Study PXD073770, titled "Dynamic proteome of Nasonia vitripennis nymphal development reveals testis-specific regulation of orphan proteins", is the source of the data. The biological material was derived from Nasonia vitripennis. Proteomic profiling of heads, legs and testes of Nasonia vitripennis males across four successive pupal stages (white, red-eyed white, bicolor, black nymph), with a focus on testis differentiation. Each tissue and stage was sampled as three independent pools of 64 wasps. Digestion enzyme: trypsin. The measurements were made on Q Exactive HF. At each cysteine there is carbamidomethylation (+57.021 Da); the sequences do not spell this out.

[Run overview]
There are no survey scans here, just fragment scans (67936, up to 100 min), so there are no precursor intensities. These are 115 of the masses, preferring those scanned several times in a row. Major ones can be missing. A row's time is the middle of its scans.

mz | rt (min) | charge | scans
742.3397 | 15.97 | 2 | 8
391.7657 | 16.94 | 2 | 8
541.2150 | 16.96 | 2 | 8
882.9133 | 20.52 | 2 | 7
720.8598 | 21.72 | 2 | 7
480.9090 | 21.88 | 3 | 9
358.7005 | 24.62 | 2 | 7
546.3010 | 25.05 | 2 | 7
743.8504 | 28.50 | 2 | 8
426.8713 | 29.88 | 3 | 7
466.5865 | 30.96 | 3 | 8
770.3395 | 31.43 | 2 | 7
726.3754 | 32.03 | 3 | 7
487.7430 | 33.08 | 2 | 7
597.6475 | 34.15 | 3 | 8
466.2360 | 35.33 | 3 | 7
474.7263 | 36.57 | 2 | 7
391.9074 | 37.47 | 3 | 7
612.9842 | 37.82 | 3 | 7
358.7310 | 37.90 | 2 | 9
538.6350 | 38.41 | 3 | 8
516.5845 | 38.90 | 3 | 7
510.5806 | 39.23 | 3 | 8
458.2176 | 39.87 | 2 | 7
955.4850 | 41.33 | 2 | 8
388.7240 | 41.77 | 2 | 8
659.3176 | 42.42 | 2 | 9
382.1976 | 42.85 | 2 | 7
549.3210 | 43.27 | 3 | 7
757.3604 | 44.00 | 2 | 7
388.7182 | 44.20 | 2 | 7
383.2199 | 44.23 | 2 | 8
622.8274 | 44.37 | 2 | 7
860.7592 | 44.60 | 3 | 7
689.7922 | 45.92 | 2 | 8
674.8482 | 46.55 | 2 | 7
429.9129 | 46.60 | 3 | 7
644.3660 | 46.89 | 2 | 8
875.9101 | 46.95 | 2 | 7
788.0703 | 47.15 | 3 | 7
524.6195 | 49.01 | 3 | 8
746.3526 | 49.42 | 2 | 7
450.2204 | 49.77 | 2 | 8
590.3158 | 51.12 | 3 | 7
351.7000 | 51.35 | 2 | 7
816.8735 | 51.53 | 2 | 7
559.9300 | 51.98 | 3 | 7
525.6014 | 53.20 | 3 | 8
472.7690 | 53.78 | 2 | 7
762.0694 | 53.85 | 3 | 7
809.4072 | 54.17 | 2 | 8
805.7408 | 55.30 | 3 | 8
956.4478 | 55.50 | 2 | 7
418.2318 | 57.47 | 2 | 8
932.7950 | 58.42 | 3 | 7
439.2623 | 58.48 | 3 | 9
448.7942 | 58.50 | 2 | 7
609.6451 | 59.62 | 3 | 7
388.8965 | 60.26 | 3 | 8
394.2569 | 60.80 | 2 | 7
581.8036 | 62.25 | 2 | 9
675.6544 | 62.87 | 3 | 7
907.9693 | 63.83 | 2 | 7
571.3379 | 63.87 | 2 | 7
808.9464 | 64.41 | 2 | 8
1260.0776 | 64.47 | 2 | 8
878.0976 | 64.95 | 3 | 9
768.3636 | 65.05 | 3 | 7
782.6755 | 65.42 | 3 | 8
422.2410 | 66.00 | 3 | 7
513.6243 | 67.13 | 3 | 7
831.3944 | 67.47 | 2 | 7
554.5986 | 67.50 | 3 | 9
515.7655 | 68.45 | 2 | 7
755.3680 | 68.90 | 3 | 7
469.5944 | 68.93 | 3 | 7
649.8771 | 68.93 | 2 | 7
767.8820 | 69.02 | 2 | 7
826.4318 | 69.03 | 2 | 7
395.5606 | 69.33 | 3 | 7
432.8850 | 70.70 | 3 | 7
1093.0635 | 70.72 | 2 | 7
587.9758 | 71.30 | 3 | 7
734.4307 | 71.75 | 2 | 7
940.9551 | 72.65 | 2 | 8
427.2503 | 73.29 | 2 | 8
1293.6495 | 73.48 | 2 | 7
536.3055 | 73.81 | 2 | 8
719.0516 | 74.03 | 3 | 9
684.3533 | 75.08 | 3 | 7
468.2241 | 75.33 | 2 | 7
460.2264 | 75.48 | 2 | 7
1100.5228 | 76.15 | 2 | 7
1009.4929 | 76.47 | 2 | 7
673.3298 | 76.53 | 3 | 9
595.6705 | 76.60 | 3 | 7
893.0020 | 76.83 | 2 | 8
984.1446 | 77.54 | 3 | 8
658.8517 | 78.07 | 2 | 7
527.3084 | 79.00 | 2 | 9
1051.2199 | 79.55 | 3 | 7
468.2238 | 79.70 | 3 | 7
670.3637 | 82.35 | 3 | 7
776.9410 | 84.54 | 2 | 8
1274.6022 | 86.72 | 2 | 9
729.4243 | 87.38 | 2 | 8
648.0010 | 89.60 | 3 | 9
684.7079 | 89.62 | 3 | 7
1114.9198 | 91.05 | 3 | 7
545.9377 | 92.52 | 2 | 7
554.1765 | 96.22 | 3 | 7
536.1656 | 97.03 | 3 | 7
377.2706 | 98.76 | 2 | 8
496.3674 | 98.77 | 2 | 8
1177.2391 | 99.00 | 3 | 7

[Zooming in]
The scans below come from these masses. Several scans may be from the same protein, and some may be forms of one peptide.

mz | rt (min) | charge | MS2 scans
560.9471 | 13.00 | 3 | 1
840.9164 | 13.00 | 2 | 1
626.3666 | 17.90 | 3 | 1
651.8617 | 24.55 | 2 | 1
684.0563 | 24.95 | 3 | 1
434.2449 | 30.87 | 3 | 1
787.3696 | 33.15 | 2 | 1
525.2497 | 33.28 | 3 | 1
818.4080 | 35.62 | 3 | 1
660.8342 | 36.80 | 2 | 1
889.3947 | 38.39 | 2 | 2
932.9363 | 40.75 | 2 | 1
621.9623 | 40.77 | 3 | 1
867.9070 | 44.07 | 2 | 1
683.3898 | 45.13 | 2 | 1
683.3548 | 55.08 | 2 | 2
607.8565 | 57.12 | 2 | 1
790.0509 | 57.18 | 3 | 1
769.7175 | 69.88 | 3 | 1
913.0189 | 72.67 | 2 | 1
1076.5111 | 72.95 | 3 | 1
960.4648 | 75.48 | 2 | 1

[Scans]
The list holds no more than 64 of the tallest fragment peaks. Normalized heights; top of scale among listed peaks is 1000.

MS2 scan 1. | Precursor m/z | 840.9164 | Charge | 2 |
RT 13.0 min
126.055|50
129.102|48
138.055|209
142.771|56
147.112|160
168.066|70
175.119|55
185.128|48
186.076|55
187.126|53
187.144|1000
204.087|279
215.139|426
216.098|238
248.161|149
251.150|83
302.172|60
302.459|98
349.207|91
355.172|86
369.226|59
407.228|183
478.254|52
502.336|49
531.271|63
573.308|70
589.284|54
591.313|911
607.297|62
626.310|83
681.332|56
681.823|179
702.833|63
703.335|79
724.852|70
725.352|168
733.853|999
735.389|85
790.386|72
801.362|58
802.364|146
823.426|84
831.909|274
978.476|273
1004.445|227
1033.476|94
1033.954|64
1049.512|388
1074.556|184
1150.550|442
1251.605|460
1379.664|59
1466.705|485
Identified fragments:
129.102  y1-H2O
147.112  y1
187.144  a2
215.139  b2
216.098  int SQ
248.161  y2
302.172  b3
349.207  y3
478.254  y4
531.271  b5
589.284  y5-H2O
607.297  y5
626.310  y11^2
681.332  y12-H2O^2
681.823  y12-NH3^2
724.852  y13-H2O^2
725.352  y13-NH3^2
733.853  y13^2
735.389  y6
790.386  y14^2
831.909  parent-H2O^2
978.476  y8
1049.512  y9
1074.556  b10
1150.550  y10
1251.605  y11
1379.664  y12
1466.705  y13
Best hit: TISQTTANEKEETTK (99%)
From: Titin (A0A7M7QQV0)

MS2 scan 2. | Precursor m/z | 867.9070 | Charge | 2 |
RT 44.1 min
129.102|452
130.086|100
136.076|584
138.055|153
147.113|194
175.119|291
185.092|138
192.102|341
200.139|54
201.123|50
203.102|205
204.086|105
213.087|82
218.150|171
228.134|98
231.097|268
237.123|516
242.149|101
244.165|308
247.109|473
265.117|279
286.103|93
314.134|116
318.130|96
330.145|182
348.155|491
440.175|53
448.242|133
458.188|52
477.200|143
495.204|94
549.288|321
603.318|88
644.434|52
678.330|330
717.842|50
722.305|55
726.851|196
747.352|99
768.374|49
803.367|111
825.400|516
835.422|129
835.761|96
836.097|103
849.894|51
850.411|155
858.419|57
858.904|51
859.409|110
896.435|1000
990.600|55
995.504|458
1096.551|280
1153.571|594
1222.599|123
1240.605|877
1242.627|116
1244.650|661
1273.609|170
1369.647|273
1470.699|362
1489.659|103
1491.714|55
Identified fragments:
129.102  y1-H2O
130.086  y1-NH3
136.076  imm. Y
147.113  y1
185.092  int TT-H2O
200.139  y2-H2O
201.123  y2-NH3
203.102  int TT
213.087  int TE-H2O
218.150  y2
231.097  int TE
237.123  a2
247.109  b2-H2O
265.117  b2
318.130  int TES
348.155  b3-H2O
448.242  y4
477.200  b4-H2O
495.204  b4
549.288  y5
678.330  y6
722.305  b7-H2O
726.851  y14-H2O^2
825.400  y7
858.904  parent-H2O^2
896.435  y8
995.504  y9
1096.551  y10
1153.571  y11
1222.599  y12-H2O
1240.605  y12
1369.647  y13
1470.699  y14
Best hit: YTTESGTVAFETTEAK (99%)
From: Titin (A0A7M7QQV0)

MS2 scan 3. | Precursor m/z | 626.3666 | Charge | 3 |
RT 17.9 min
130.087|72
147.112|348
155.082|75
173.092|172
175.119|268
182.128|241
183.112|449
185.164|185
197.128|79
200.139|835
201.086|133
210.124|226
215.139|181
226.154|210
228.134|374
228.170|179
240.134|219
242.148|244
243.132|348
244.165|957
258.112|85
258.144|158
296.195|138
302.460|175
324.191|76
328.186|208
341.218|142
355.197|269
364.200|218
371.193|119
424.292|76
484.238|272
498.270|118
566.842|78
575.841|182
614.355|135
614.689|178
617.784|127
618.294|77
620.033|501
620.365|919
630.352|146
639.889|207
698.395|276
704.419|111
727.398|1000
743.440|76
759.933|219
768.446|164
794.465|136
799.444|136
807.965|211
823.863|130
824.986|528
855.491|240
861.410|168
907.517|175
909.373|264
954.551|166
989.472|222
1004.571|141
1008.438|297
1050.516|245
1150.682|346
Identified fragments:
130.087  y1-NH3
147.112  y1
197.128  int PV
200.139  a2
210.124  b2-H2O
226.154  y2-H2O
228.134  b2
228.170  int VK
240.134  int EK-H2O
242.148  y4-H2O^2
244.165  y2
258.144  int EK
296.195  int PVV
324.191  b3-NH3
341.218  b3
355.197  y3-H2O
364.200  y6^2
371.193  int IQE
424.292  int KPVV
484.238  int PEKE
566.842  b10-NH3^2
575.841  y10^2
620.033  parent-H2O^3
620.365  parent-NH3^3
630.352  y5
639.889  y11^2
704.419  y12^2
727.398  y6
743.440  b13-H2O^2
759.933  y13-NH3^2
768.446  y13^2
807.965  b14-H2O^2
824.986  y14^2
855.491  y7
954.551  y8
1004.571  b9-NH3
1150.682  y10
Best hit: QVIQEKPVVKPEKEPK isolated at M+1 (90%)
From: Titin (A0A7M7QQV0)

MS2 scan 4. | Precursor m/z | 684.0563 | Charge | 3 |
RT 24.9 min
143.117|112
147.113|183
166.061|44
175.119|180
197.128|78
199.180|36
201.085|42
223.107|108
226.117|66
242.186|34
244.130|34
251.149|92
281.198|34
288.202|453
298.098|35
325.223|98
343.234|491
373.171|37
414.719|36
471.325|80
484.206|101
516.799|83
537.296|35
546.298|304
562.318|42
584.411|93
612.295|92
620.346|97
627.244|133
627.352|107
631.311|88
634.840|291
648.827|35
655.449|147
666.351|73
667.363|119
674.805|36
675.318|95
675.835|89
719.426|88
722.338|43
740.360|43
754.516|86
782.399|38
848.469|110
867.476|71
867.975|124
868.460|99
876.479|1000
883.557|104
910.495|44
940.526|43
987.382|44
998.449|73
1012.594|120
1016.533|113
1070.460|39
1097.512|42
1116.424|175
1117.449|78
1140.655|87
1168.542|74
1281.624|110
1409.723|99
Identified fragments:
143.117  a2
147.113  y1
197.128  int PV
242.186  int LK
281.198  b3-H2O
325.223  y3-H2O
343.234  y3
471.325  y4
484.206  int PEEQ
562.318  y10-NH3^2
584.411  y5
612.295  int PEEQK
627.352  y16^3
648.827  b11^2
655.449  y6
740.360  int PEEQKQ
754.516  y7
782.399  b7
867.476  y15-H2O^2
867.975  y15-NH3^2
876.479  y15^2
883.557  y8
910.495  b8
940.526  y16^2
1012.594  y9
1140.655  y10
Best hit: GLKPEEQKQEEVALKPVK (99%)
From: Titin (A0A7M7QQV0)

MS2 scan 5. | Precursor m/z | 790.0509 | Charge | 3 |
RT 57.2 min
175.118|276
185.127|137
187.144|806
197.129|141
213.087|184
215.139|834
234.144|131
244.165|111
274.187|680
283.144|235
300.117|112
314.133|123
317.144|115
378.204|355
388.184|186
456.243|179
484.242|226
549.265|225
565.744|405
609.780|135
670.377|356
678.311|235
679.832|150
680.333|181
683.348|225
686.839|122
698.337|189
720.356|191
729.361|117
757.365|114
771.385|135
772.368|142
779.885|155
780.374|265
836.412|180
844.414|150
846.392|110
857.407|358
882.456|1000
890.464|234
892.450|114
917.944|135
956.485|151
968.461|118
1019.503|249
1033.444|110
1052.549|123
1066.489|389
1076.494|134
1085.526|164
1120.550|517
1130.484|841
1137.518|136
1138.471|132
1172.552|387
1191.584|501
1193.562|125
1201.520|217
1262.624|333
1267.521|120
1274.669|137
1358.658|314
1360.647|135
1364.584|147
Identified fragments:
175.118  y1
187.144  a2
197.129  b2-H2O
215.139  b2
274.187  y2
679.832  y12^2
680.333  y12^2+i
720.356  y6
729.361  y13^2
771.385  y14-NH3^2
779.885  y14^2
844.414  y15^2
857.407  y7
917.944  y16^2
956.485  y8
968.461  y17^2
1076.494  y19^2
1085.526  y9
1172.552  y10
1358.658  y12
Best hit: ITSETFETVSVSEVHTETDVR isolated at M+2 (99%)
From: Titin (A0A7M7QQV0)

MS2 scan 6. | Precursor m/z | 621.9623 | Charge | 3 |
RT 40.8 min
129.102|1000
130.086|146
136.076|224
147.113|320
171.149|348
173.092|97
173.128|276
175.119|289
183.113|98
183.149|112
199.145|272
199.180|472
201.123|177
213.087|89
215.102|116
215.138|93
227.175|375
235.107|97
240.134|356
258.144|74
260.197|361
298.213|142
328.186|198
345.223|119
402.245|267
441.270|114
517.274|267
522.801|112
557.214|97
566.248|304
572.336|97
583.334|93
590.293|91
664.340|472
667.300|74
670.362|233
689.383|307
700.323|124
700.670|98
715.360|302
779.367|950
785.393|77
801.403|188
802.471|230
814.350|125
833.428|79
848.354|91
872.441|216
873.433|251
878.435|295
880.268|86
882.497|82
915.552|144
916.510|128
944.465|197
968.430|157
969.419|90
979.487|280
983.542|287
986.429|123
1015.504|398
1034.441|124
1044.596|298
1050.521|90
Identified fragments:
175.119  y1
240.134  b2-H2O
258.144  b2
402.245  y3
517.274  y4
664.340  y5
667.300  b6-H2O
779.367  y6
814.350  b7
878.435  y7
968.430  b9-H2O
969.419  b9-NH3
979.487  y8
1050.521  y9
Best hit: EKPDTNEATVDFDVQR (99%)
From: Titin (A0A7M7QQV0)
Likely also present: VVELIGKEDIK/2 at m/z 621.87, with y1 147.113, b2 199.145, y2 260.197, b3 328.186, b4 441.270, y6 689.383, y8 915.552, b9 983.542, y9 1044.596

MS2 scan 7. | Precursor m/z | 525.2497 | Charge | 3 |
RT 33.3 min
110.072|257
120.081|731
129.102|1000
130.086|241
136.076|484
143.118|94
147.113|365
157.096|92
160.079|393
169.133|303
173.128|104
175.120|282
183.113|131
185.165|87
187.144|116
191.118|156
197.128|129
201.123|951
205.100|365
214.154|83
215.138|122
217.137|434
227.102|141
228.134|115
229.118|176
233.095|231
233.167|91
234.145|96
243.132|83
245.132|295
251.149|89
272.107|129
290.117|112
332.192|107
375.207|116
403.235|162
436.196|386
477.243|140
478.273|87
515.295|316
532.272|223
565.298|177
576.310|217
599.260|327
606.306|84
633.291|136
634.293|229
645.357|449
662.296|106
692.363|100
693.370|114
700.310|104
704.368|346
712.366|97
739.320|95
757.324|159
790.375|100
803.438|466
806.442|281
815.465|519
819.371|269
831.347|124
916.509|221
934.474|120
Identified fragments:
120.081  imm. F
136.076  imm. Y
175.120  y1
201.123  a2
229.118  b2
436.196  y3
565.298  b5-H2O
599.260  y4
700.310  y5
712.366  b6-H2O
739.320  y6-H2O
757.324  y6
Best hit: EVKPEFSGTYTCR (99%)
From: Titin (A0A7M7QQV0)

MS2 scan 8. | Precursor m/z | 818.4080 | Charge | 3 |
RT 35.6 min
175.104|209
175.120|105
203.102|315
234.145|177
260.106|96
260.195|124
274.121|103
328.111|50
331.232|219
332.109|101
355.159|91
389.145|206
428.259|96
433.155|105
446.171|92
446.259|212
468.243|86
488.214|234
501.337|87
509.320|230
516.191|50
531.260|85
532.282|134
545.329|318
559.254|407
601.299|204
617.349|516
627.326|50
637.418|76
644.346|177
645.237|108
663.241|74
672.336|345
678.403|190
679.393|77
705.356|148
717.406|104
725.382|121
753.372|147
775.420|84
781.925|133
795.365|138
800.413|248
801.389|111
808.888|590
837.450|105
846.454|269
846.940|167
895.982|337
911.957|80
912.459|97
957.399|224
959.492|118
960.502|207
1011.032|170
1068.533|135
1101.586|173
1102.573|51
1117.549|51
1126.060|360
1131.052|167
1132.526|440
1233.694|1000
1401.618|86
Identified fragments:
175.104  a2
203.102  b2
332.109  int TDD
355.159  int PEQ
433.155  b4
468.243  int IPEQ
509.320  y4
516.191  b5-H2O
617.349  y10^2
637.418  y5
645.237  b6-H2O
663.241  b6
717.406  y12^2
725.382  int PEQIEK
781.925  y13^2
837.450  y14-H2O^2
846.454  y14^2
895.982  y15^2
960.502  y16^2
1011.032  y17^2
1068.533  y18^2
1117.549  y19-NH3^2
1126.060  y19^2
1233.694  y10
Best hit: TTDDTEVEESIPEQIEKPHKK (99%)
From: Titin (A0A7M7QQV0)

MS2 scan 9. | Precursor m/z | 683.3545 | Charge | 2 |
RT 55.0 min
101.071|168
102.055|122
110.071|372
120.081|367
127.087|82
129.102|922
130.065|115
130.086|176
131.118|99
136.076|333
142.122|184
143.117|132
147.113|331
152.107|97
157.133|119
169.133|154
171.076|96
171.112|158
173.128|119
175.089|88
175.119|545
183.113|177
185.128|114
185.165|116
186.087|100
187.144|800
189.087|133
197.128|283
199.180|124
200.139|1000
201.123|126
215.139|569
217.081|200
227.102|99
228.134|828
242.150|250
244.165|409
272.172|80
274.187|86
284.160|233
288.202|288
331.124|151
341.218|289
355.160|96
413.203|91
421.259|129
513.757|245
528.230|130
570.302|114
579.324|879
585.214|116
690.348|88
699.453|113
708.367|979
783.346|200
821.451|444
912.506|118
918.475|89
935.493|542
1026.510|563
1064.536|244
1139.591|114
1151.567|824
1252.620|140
Identified fragments:
102.055  imm. E
120.081  imm. F
171.076  int TS-H2O
175.119  y1
187.144  a2
189.087  int TS
197.128  b2-H2O
200.139  int NL-CO
215.139  b2
217.081  int SE
228.134  int NL
274.187  y2
284.160  b3-H2O
331.124  int SEN
413.203  b4-H2O
421.259  y3
528.230  b5-NH3
579.324  y5
708.367  y6
821.451  y7
918.475  y8-NH3
935.493  y8
1064.536  y9
1151.567  y10
1252.620  y11
Best hit: LTSENLEGTFVR (99%)
From: Titin (A0A7M7QQV0)

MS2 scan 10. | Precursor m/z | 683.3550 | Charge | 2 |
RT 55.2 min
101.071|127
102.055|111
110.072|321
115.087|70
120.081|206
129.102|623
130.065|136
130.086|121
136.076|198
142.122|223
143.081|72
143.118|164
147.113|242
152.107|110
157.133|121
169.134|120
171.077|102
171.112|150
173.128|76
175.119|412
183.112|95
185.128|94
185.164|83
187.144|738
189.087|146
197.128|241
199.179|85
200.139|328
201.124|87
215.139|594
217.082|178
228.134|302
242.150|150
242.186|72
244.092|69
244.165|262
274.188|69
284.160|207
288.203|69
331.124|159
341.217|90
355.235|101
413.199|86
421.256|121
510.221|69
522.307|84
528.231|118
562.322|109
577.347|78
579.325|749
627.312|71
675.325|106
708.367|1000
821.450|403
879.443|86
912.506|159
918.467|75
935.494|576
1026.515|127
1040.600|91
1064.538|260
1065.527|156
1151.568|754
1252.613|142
The same precursor as scan 9 and at about the same time. The peaks in common include scan 9's y3, y5, y6, y7, y8, y9, y10 and y11.
Identified fragments:
102.055  imm. E
120.081  imm. F
171.077  int TS-H2O
175.119  y1
187.144  a2
189.087  int TS
197.128  b2-H2O
200.139  int NL-CO
215.139  b2
217.082  int SE
228.134  int NL
244.092  int EN
274.188  y2
284.160  b3-H2O
331.124  int SEN
413.199  b4-H2O
421.256  y3
522.307  y4
528.231  b5-NH3
579.325  y5
708.367  y6
821.450  y7
918.467  y8-NH3
935.494  y8
1064.538  y9
1151.568  y10
1252.613  y11
Best hit: LTSENLEGTFVR (99%)
From: Titin (A0A7M7QQV0)

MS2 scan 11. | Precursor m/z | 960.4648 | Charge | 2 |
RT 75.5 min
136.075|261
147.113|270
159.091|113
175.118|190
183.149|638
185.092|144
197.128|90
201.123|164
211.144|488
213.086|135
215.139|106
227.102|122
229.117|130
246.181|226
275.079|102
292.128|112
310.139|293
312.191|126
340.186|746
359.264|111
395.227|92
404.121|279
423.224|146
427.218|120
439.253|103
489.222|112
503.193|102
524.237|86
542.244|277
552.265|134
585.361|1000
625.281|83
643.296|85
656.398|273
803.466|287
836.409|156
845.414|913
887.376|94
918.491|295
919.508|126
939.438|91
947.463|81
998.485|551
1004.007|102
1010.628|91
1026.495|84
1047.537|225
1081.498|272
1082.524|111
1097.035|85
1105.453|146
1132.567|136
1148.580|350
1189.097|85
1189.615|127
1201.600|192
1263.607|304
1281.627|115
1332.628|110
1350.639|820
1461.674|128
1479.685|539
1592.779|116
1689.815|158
Identified fragments:
147.113  y1
183.149  int PL-CO
211.144  int PL
213.086  b2-H2O
227.102  int PE
246.181  y2
310.139  b3-H2O
312.191  int TPL
340.186  int PLE
359.264  y3
423.224  b4-H2O
427.218  int PLES
439.253  int PEIV
542.244  int PLESD
552.265  b5-H2O
585.361  y5
643.296  int PLESDT
656.398  y6
803.466  y7
836.409  y15-H2O^2
845.414  y15^2
918.491  y8
1047.537  y9
1148.580  y10
1263.607  y11
1332.628  y12-H2O
1350.639  y12
1461.674  y13-H2O
1479.685  y13
1592.779  y14
1689.815  y15
Best hit: ETPLESDTEDFAPEIVK (90%)
From: Titin (A0A7M7QQV0)

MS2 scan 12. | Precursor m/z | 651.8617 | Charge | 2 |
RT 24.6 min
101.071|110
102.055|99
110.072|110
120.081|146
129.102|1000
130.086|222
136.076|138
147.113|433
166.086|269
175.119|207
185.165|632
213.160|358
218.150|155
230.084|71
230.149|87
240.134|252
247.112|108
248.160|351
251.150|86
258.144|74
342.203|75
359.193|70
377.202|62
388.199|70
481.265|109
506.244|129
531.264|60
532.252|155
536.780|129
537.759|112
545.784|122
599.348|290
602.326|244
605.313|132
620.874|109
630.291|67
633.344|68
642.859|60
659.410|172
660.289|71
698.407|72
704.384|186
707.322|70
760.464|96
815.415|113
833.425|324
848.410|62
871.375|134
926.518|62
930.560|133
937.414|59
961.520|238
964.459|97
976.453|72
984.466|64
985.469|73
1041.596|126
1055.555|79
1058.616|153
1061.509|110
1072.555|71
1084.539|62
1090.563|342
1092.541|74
Identified fragments:
102.055  imm. E
129.102  y1-H2O
130.086  y1-NH3
147.113  y1
185.165  a2
213.160  b2
230.149  y2-H2O
240.134  int EK-H2O
248.160  y2
258.144  int EK
342.203  b3
359.193  y3-H2O
377.202  y3
481.265  y8^2
506.244  y4
536.780  y9-H2O^2
545.784  y9^2
602.326  y10^2
605.313  y5
642.859  parent-H2O^2
698.407  b6
704.384  y6
815.415  y7-H2O
833.425  y7
926.518  b8
961.520  y8
1055.555  b9
1072.555  y9-H2O
1090.563  y9
Best hit: VLEKEVVEETK (99%)
From: Titin (A0A7M7QQV0)

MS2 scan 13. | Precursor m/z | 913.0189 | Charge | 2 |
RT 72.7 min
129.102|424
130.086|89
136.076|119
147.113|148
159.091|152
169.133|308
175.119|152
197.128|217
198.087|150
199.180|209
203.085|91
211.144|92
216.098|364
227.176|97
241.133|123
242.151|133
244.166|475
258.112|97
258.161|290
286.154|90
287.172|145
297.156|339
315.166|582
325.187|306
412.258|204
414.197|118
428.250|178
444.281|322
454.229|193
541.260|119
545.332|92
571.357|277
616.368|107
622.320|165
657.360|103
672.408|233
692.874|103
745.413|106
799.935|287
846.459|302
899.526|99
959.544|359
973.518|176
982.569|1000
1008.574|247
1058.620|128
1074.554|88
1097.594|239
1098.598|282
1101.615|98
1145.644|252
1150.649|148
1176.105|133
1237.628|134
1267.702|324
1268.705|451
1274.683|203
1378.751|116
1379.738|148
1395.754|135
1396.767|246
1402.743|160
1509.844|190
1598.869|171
Identified fragments:
129.102  y1-H2O
130.086  y1-NH3
147.113  y1
199.180  a2
227.176  b2
325.187  int PVQ
444.281  y4
454.229  int PVQE
541.260  int PVQES
545.332  y5
616.368  y6
692.874  y13-H2O^2
745.413  y7
799.935  y15^2
846.459  y8
959.544  y9
1058.620  y10
1145.644  y11
1274.683  y12
1402.743  y13
1598.869  y15
Best hit: IIPVQESVITEATPSLK (99%)
From: Titin (A0A7M7QQV0)

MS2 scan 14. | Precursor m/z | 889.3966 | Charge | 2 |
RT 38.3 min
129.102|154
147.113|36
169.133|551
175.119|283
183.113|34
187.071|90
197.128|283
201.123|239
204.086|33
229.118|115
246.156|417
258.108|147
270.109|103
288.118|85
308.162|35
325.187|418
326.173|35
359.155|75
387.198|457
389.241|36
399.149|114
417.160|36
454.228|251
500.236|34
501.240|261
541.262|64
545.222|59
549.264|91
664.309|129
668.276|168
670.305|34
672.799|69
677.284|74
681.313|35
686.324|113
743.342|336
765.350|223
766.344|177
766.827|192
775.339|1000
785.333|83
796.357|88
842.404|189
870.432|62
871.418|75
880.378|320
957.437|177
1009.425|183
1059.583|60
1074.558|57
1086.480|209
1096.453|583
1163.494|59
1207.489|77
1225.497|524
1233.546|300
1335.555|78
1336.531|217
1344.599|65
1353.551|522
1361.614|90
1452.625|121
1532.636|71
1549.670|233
Identified fragments:
169.133  int VP-CO
175.119  y1
197.128  int VP
201.123  a2
229.118  b2
258.108  int QE
308.162  b3-H2O
325.187  int PVQ
326.173  b3
387.198  y3
454.228  int PVQE
501.240  y4
541.262  int PVQES
664.309  y5
668.276  y11-H2O^2
670.305  int PVQESE
677.284  y11^2
765.350  y6
766.344  y13-H2O^2
766.827  y13-NH3^2
775.339  y13^2
880.378  y7
1009.425  y8
1096.453  y9
1207.489  y10-H2O
1225.497  y10
1335.555  y11-H2O
1336.531  y11-NH3
1353.551  y11
1452.625  y12
1532.636  y13-NH3
1549.670  y13
Best hit: EVPVQESEDTYNPDR (99%)
From: Titin (A0A7M7QQV0)
Likely also present: DATEQFEDVGHSTDAR/2 at m/z 889.39, with b2 187.071, y2 246.156, b3 288.118, b4 417.160, b5 545.222, y5 549.264, y6 686.324, y7 743.342, y9 957.437, y10 1086.480, y11 1233.546, y12 1361.614

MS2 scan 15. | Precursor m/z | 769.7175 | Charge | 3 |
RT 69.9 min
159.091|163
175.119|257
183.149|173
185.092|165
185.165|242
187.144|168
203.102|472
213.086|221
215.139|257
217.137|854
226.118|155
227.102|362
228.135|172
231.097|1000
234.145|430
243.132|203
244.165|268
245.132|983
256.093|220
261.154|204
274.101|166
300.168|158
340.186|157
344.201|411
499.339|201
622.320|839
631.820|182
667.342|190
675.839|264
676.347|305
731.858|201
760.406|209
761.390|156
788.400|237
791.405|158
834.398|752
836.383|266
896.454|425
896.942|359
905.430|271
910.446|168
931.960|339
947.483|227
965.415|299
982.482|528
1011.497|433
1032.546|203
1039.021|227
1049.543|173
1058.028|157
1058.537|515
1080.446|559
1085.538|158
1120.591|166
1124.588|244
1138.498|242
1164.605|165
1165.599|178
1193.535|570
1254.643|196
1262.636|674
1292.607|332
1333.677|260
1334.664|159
Identified fragments:
203.102  a2
213.086  b2-H2O
231.097  b2
234.145  y2
631.820  y11^2
667.342  y12^2
731.858  y13^2
788.400  y14^2
896.454  y16^2
905.430  y8
931.960  y17^2
982.482  y18^2
1039.021  y19^2
1165.599  y10
1262.636  y11
1333.677  y12
Best hit: TEITASELEAPFISDRTPDSK (99%)
From: Titin (A0A7M7QQV0)

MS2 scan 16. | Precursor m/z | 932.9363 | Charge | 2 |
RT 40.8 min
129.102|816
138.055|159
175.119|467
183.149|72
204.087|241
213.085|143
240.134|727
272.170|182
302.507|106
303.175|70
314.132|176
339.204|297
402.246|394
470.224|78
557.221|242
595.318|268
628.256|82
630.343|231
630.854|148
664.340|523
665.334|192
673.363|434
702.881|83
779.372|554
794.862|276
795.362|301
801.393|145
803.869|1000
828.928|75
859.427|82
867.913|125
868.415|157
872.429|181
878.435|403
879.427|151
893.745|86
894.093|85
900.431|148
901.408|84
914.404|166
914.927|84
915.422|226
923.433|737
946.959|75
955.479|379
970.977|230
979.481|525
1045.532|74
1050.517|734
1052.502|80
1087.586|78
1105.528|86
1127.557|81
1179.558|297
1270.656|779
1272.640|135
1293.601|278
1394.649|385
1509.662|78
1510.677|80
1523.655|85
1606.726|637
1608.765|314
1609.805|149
Identified fragments:
175.119  y1
213.085  int PD
240.134  b2-H2O
303.175  y2
314.132  int PDT
402.246  y3
470.224  b4
557.221  int PDTNE
628.256  int PDTNEA
664.340  y5
779.372  y6
794.862  y14-H2O^2
795.362  y14-NH3^2
803.869  y14^2
867.913  y15^2
868.415  y15^2+i
878.435  y7
923.433  parent-H2O^2
979.481  y8
1050.517  y9
1179.558  y10
1293.601  y11
1394.649  y12
1509.662  y13
1510.677  y13+i
1606.726  y14
Best hit: EKPDTNEATVDFDVQR isolated at M+1 (99%)
From: Titin (A0A7M7QQV0)

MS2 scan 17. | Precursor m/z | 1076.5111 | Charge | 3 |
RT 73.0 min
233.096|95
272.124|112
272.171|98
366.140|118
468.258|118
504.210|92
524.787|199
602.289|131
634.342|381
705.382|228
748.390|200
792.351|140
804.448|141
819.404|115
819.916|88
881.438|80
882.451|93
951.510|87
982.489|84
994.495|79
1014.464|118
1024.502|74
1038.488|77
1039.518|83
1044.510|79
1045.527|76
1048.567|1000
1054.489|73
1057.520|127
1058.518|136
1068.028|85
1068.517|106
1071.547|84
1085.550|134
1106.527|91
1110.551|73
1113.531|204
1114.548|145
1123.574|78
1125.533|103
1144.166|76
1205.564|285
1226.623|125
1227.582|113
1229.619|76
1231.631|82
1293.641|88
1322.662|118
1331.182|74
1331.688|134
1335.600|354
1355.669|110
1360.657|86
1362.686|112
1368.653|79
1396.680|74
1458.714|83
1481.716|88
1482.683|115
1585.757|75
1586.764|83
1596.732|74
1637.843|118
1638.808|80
Identified fragments:
792.351  y7
1038.488  y9
1125.533  y10
1205.564  b9
1229.619  y22-H2O^2
1360.657  y24^2
Best hit: WYRDENEIVPEEGKIEISFVPETCASK isolated at M+2 (60%); or anything else (40%)
From: Titin (A0A7M7QQV0), if the peptide is right

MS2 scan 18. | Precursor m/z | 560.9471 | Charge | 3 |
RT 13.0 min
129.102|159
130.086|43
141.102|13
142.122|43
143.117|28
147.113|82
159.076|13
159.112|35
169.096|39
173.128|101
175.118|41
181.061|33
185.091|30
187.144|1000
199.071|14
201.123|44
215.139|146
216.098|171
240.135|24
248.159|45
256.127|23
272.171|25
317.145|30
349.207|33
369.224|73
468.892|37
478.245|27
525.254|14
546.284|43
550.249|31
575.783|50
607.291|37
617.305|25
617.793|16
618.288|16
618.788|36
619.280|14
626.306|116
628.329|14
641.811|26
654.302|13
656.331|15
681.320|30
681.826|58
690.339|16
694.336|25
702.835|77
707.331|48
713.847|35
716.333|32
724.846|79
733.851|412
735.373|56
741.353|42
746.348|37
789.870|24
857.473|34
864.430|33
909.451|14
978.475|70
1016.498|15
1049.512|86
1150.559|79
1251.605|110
The same neutral mass as scan 1, in a different charge state and at about the same time. Recurring here: scan 1's y3, y5, y8, y9, y10, y11, y11^2 and y13^2.
Identified fragments:
129.102  y1-H2O
130.086  y1-NH3
147.113  y1
173.128  int IS-CO
187.144  a2
201.123  int IS
215.139  b2
216.098  int SQ
248.159  y2
317.145  int SQT
349.207  y3
525.254  y9^2
575.783  y10^2
607.291  y5
617.305  y11-H2O^2
617.793  y11-NH3^2
626.306  y11^2
681.826  y12-NH3^2
690.339  y12^2
724.846  y13-H2O^2
733.851  y13^2
864.430  y7
978.475  y8
1049.512  y9
1150.559  y10
1251.605  y11
Best hit: TISQTTANEKEETTK (99%)
From: Titin (A0A7M7QQV0)

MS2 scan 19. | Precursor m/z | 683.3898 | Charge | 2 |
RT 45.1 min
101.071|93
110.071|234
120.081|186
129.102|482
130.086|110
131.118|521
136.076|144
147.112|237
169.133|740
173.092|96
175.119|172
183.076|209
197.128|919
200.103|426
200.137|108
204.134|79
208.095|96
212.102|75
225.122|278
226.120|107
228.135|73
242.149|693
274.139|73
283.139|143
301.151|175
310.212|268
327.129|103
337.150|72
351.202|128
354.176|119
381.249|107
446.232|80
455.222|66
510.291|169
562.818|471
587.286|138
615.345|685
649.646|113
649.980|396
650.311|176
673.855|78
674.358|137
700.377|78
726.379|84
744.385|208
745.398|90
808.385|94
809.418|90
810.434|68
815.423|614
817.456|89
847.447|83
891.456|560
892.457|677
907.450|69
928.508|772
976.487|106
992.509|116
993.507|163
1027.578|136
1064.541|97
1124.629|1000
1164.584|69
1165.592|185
Identified fragments:
101.071  imm. Q
129.102  y1-H2O
130.086  y1-NH3
147.112  y1
200.137  y2-H2O
225.122  b2-NH3
242.149  b2
310.212  int PVI
381.249  int PVIA
510.291  int PVIAE
562.818  y11^2
615.345  y6
726.379  y7-H2O
744.385  y7
815.423  y8
928.508  y9
1027.578  y10
1124.629  y11
Best hit: LQPVIAEPNSVAK (99%)
From: Titin (A0A7M7QQV0)
Likely also present: AQTATPGGDTIFGK/2 at m/z 682.35, with b2 200.103, y2 204.134, b3 301.151, y3 351.202, y9 891.456, y10 992.509, y12 1164.584

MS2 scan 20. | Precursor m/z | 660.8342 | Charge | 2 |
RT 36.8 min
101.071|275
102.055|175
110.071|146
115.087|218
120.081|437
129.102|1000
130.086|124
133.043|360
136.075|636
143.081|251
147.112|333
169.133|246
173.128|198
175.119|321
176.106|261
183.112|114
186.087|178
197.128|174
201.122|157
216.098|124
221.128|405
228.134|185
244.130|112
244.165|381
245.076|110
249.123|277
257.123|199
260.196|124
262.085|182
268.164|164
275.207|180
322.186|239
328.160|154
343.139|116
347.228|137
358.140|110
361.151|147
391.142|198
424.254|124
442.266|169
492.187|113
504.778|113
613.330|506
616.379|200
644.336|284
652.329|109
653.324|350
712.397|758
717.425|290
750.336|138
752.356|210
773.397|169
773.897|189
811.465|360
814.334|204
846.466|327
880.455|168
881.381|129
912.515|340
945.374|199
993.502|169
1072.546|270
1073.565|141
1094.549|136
Identified fragments:
120.081  imm. F
129.102  y1-H2O
130.086  y1-NH3
133.043  imm. C(cam)
147.112  y1
221.128  a2
244.165  y2
249.123  b2
361.151  int CTV
391.142  b3-H2O
424.254  y4-H2O
442.266  y4
492.187  b4-H2O
613.330  y6
712.397  y7
811.465  y8
912.515  y9
1072.546  y10
Best hit: FTCTVVGNPTPK (99%)
From: Titin (A0A7M7QQV0)

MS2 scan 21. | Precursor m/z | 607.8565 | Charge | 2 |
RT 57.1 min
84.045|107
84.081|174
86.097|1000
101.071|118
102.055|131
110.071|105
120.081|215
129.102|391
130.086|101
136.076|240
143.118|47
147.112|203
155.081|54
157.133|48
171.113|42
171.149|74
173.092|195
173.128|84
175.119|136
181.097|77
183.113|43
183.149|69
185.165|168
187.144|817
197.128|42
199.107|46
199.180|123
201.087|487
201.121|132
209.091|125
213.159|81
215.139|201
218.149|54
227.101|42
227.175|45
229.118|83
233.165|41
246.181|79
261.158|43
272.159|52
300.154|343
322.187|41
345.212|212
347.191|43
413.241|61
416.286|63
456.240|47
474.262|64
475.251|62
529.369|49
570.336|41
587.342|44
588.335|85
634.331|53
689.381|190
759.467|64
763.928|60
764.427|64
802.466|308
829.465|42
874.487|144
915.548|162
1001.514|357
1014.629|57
Identified fragments:
84.045  imm. E-H2O
84.081  imm. K-NH3
86.097  imm. L/I
101.071  imm. Q
102.055  imm. E
129.102  y1-H2O
130.086  y1-NH3
147.112  y1
173.092  a2
201.087  b2
201.121  y2-NH3
218.149  y2
272.159  a3
300.154  b3
347.191  y3
413.241  b4
475.251  y4
588.335  y5
689.381  y6
802.466  y7
915.548  y8
Best hit: AEVILTLQEAK (90%)
From: Titin (A0A7M7QQV0)
Likely also present: TIGDELLEPTK/2 at m/z 608.33, with b2 215.139, y3 345.212, y5 587.342, y7 829.465, y9 1001.514

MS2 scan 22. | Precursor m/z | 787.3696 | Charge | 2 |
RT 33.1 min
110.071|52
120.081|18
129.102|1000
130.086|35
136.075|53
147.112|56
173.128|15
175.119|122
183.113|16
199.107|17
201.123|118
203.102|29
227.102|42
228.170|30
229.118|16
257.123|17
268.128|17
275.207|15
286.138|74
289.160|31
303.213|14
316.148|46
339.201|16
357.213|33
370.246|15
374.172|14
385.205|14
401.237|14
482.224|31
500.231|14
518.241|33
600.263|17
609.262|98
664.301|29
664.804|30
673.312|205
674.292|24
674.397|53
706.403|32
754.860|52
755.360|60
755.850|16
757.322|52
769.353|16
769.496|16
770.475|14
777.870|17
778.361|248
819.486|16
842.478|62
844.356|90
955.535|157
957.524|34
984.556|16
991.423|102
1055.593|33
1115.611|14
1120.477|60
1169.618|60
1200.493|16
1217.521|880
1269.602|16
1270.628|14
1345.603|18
The same neutral mass as scan 7, at another charge and at about the same time. The peaks in common include that scan's b2, y1 and y6.
Identified fragments:
120.081  imm. F
136.075  imm. Y
175.119  y1
199.107  int PE-CO
201.123  a2
227.102  int PE
228.170  int VK
229.118  b2
339.201  b3-H2O
357.213  b3
374.172  int PEF
600.263  y10-H2O^2
609.262  y10^2
664.301  y11-H2O^2
664.804  y11-NH3^2
673.312  y11^2
757.322  y6
778.361  parent-H2O^2
844.356  y7
991.423  y8
1120.477  y9
1200.493  y10-NH3
1217.521  y10
1345.603  y11
Best hit: EVKPEFSGTYTCR (99%)
From: Titin (A0A7M7QQV0)

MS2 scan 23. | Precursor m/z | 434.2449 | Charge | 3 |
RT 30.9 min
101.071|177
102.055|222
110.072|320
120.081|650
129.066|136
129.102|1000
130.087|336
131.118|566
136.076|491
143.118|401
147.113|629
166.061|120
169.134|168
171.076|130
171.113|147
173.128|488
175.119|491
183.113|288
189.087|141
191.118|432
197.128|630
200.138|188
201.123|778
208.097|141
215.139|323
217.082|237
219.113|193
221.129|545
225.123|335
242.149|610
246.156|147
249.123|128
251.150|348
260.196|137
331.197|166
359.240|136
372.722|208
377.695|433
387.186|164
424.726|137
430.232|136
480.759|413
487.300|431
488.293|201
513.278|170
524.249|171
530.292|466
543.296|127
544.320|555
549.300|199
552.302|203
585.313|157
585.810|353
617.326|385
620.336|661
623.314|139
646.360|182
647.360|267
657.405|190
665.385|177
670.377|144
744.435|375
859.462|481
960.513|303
Identified fragments:
101.071  imm. Q
129.102  y1-H2O
130.087  y1-NH3
147.113  y1
225.123  b2-NH3
242.149  b2
331.197  y3
372.722  y7^2
430.232  y8^2
480.759  y9^2
487.300  y4
530.292  y10^2
544.320  y5
585.313  y11-H2O^2
585.810  y11-NH3^2
657.405  y6
744.435  y7
859.462  y8
960.513  y9
Best hit: LQVTDSLGRPSK (99%)
From: Titin (A0A7M7QQV0)

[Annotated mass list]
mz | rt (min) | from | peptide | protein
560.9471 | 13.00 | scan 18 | TISQTTANEKEETTK | Titin (A0A7M7QQV0)
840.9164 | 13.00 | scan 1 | TISQTTANEKEETTK | Titin (A0A7M7QQV0)
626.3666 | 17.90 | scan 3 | QVIQEKPVVKPEKEPK isolated at M+1 | Titin (A0A7M7QQV0)
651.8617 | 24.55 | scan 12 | VLEKEVVEETK | Titin (A0A7M7QQV0)
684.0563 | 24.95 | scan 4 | GLKPEEQKQEEVALKPVK | Titin (A0A7M7QQV0)
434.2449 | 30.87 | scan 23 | LQVTDSLGRPSK | Titin (A0A7M7QQV0)
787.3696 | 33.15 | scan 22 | EVKPEFSGTYTCR | Titin (A0A7M7QQV0)
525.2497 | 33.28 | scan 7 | EVKPEFSGTYTCR | Titin (A0A7M7QQV0)
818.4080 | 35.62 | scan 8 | TTDDTEVEESIPEQIEKPHKK | Titin (A0A7M7QQV0)
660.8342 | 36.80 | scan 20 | FTCTVVGNPTPK | Titin (A0A7M7QQV0)
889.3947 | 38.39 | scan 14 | EVPVQESEDTYNPDR | Titin (A0A7M7QQV0)
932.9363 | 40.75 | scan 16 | EKPDTNEATVDFDVQR isolated at M+1 | Titin (A0A7M7QQV0)
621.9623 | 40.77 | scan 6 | EKPDTNEATVDFDVQR | Titin (A0A7M7QQV0)
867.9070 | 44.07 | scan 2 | YTTESGTVAFETTEAK | Titin (A0A7M7QQV0)
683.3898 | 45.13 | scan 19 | LQPVIAEPNSVAK | Titin (A0A7M7QQV0)
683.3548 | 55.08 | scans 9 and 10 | LTSENLEGTFVR | Titin (A0A7M7QQV0)
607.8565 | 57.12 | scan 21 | AEVILTLQEAK | Titin (A0A7M7QQV0)
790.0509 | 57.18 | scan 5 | ITSETFETVSVSEVHTETDVR isolated at M+2 | Titin (A0A7M7QQV0)
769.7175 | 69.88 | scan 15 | TEITASELEAPFISDRTPDSK | Titin (A0A7M7QQV0)
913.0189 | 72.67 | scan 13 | IIPVQESVITEATPSLK | Titin (A0A7M7QQV0)
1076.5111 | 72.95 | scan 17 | WYRDENEIVPEEGKIEISFVPETCASK isolated at M+2 (uncertain) | Titin (A0A7M7QQV0), if the peptide is right
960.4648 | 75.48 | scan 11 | ETPLESDTEDFAPEIVK | Titin (A0A7M7QQV0)

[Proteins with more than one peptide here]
- Scans 1, 2, 3, 4, 5, 6, 7, 8, 9, 10, 11, 12, 13, 14, 15, 16, 18, 19, 20, 21, 22 and 23: 18 peptides of Titin (A0A7M7QQV0). These scans cover residues 5450-5467, 6272-6282, 6931-6946, 7048-7072, 7410-7422, 7578-7594, 7802-7834, 7906-7922, 7974-7994, 8460-8485, 8614-8628, 8769-8784, 8881-8892, 9208-9228 and 9258-9273 of its 20151 residues. Scan 17 may belong here too.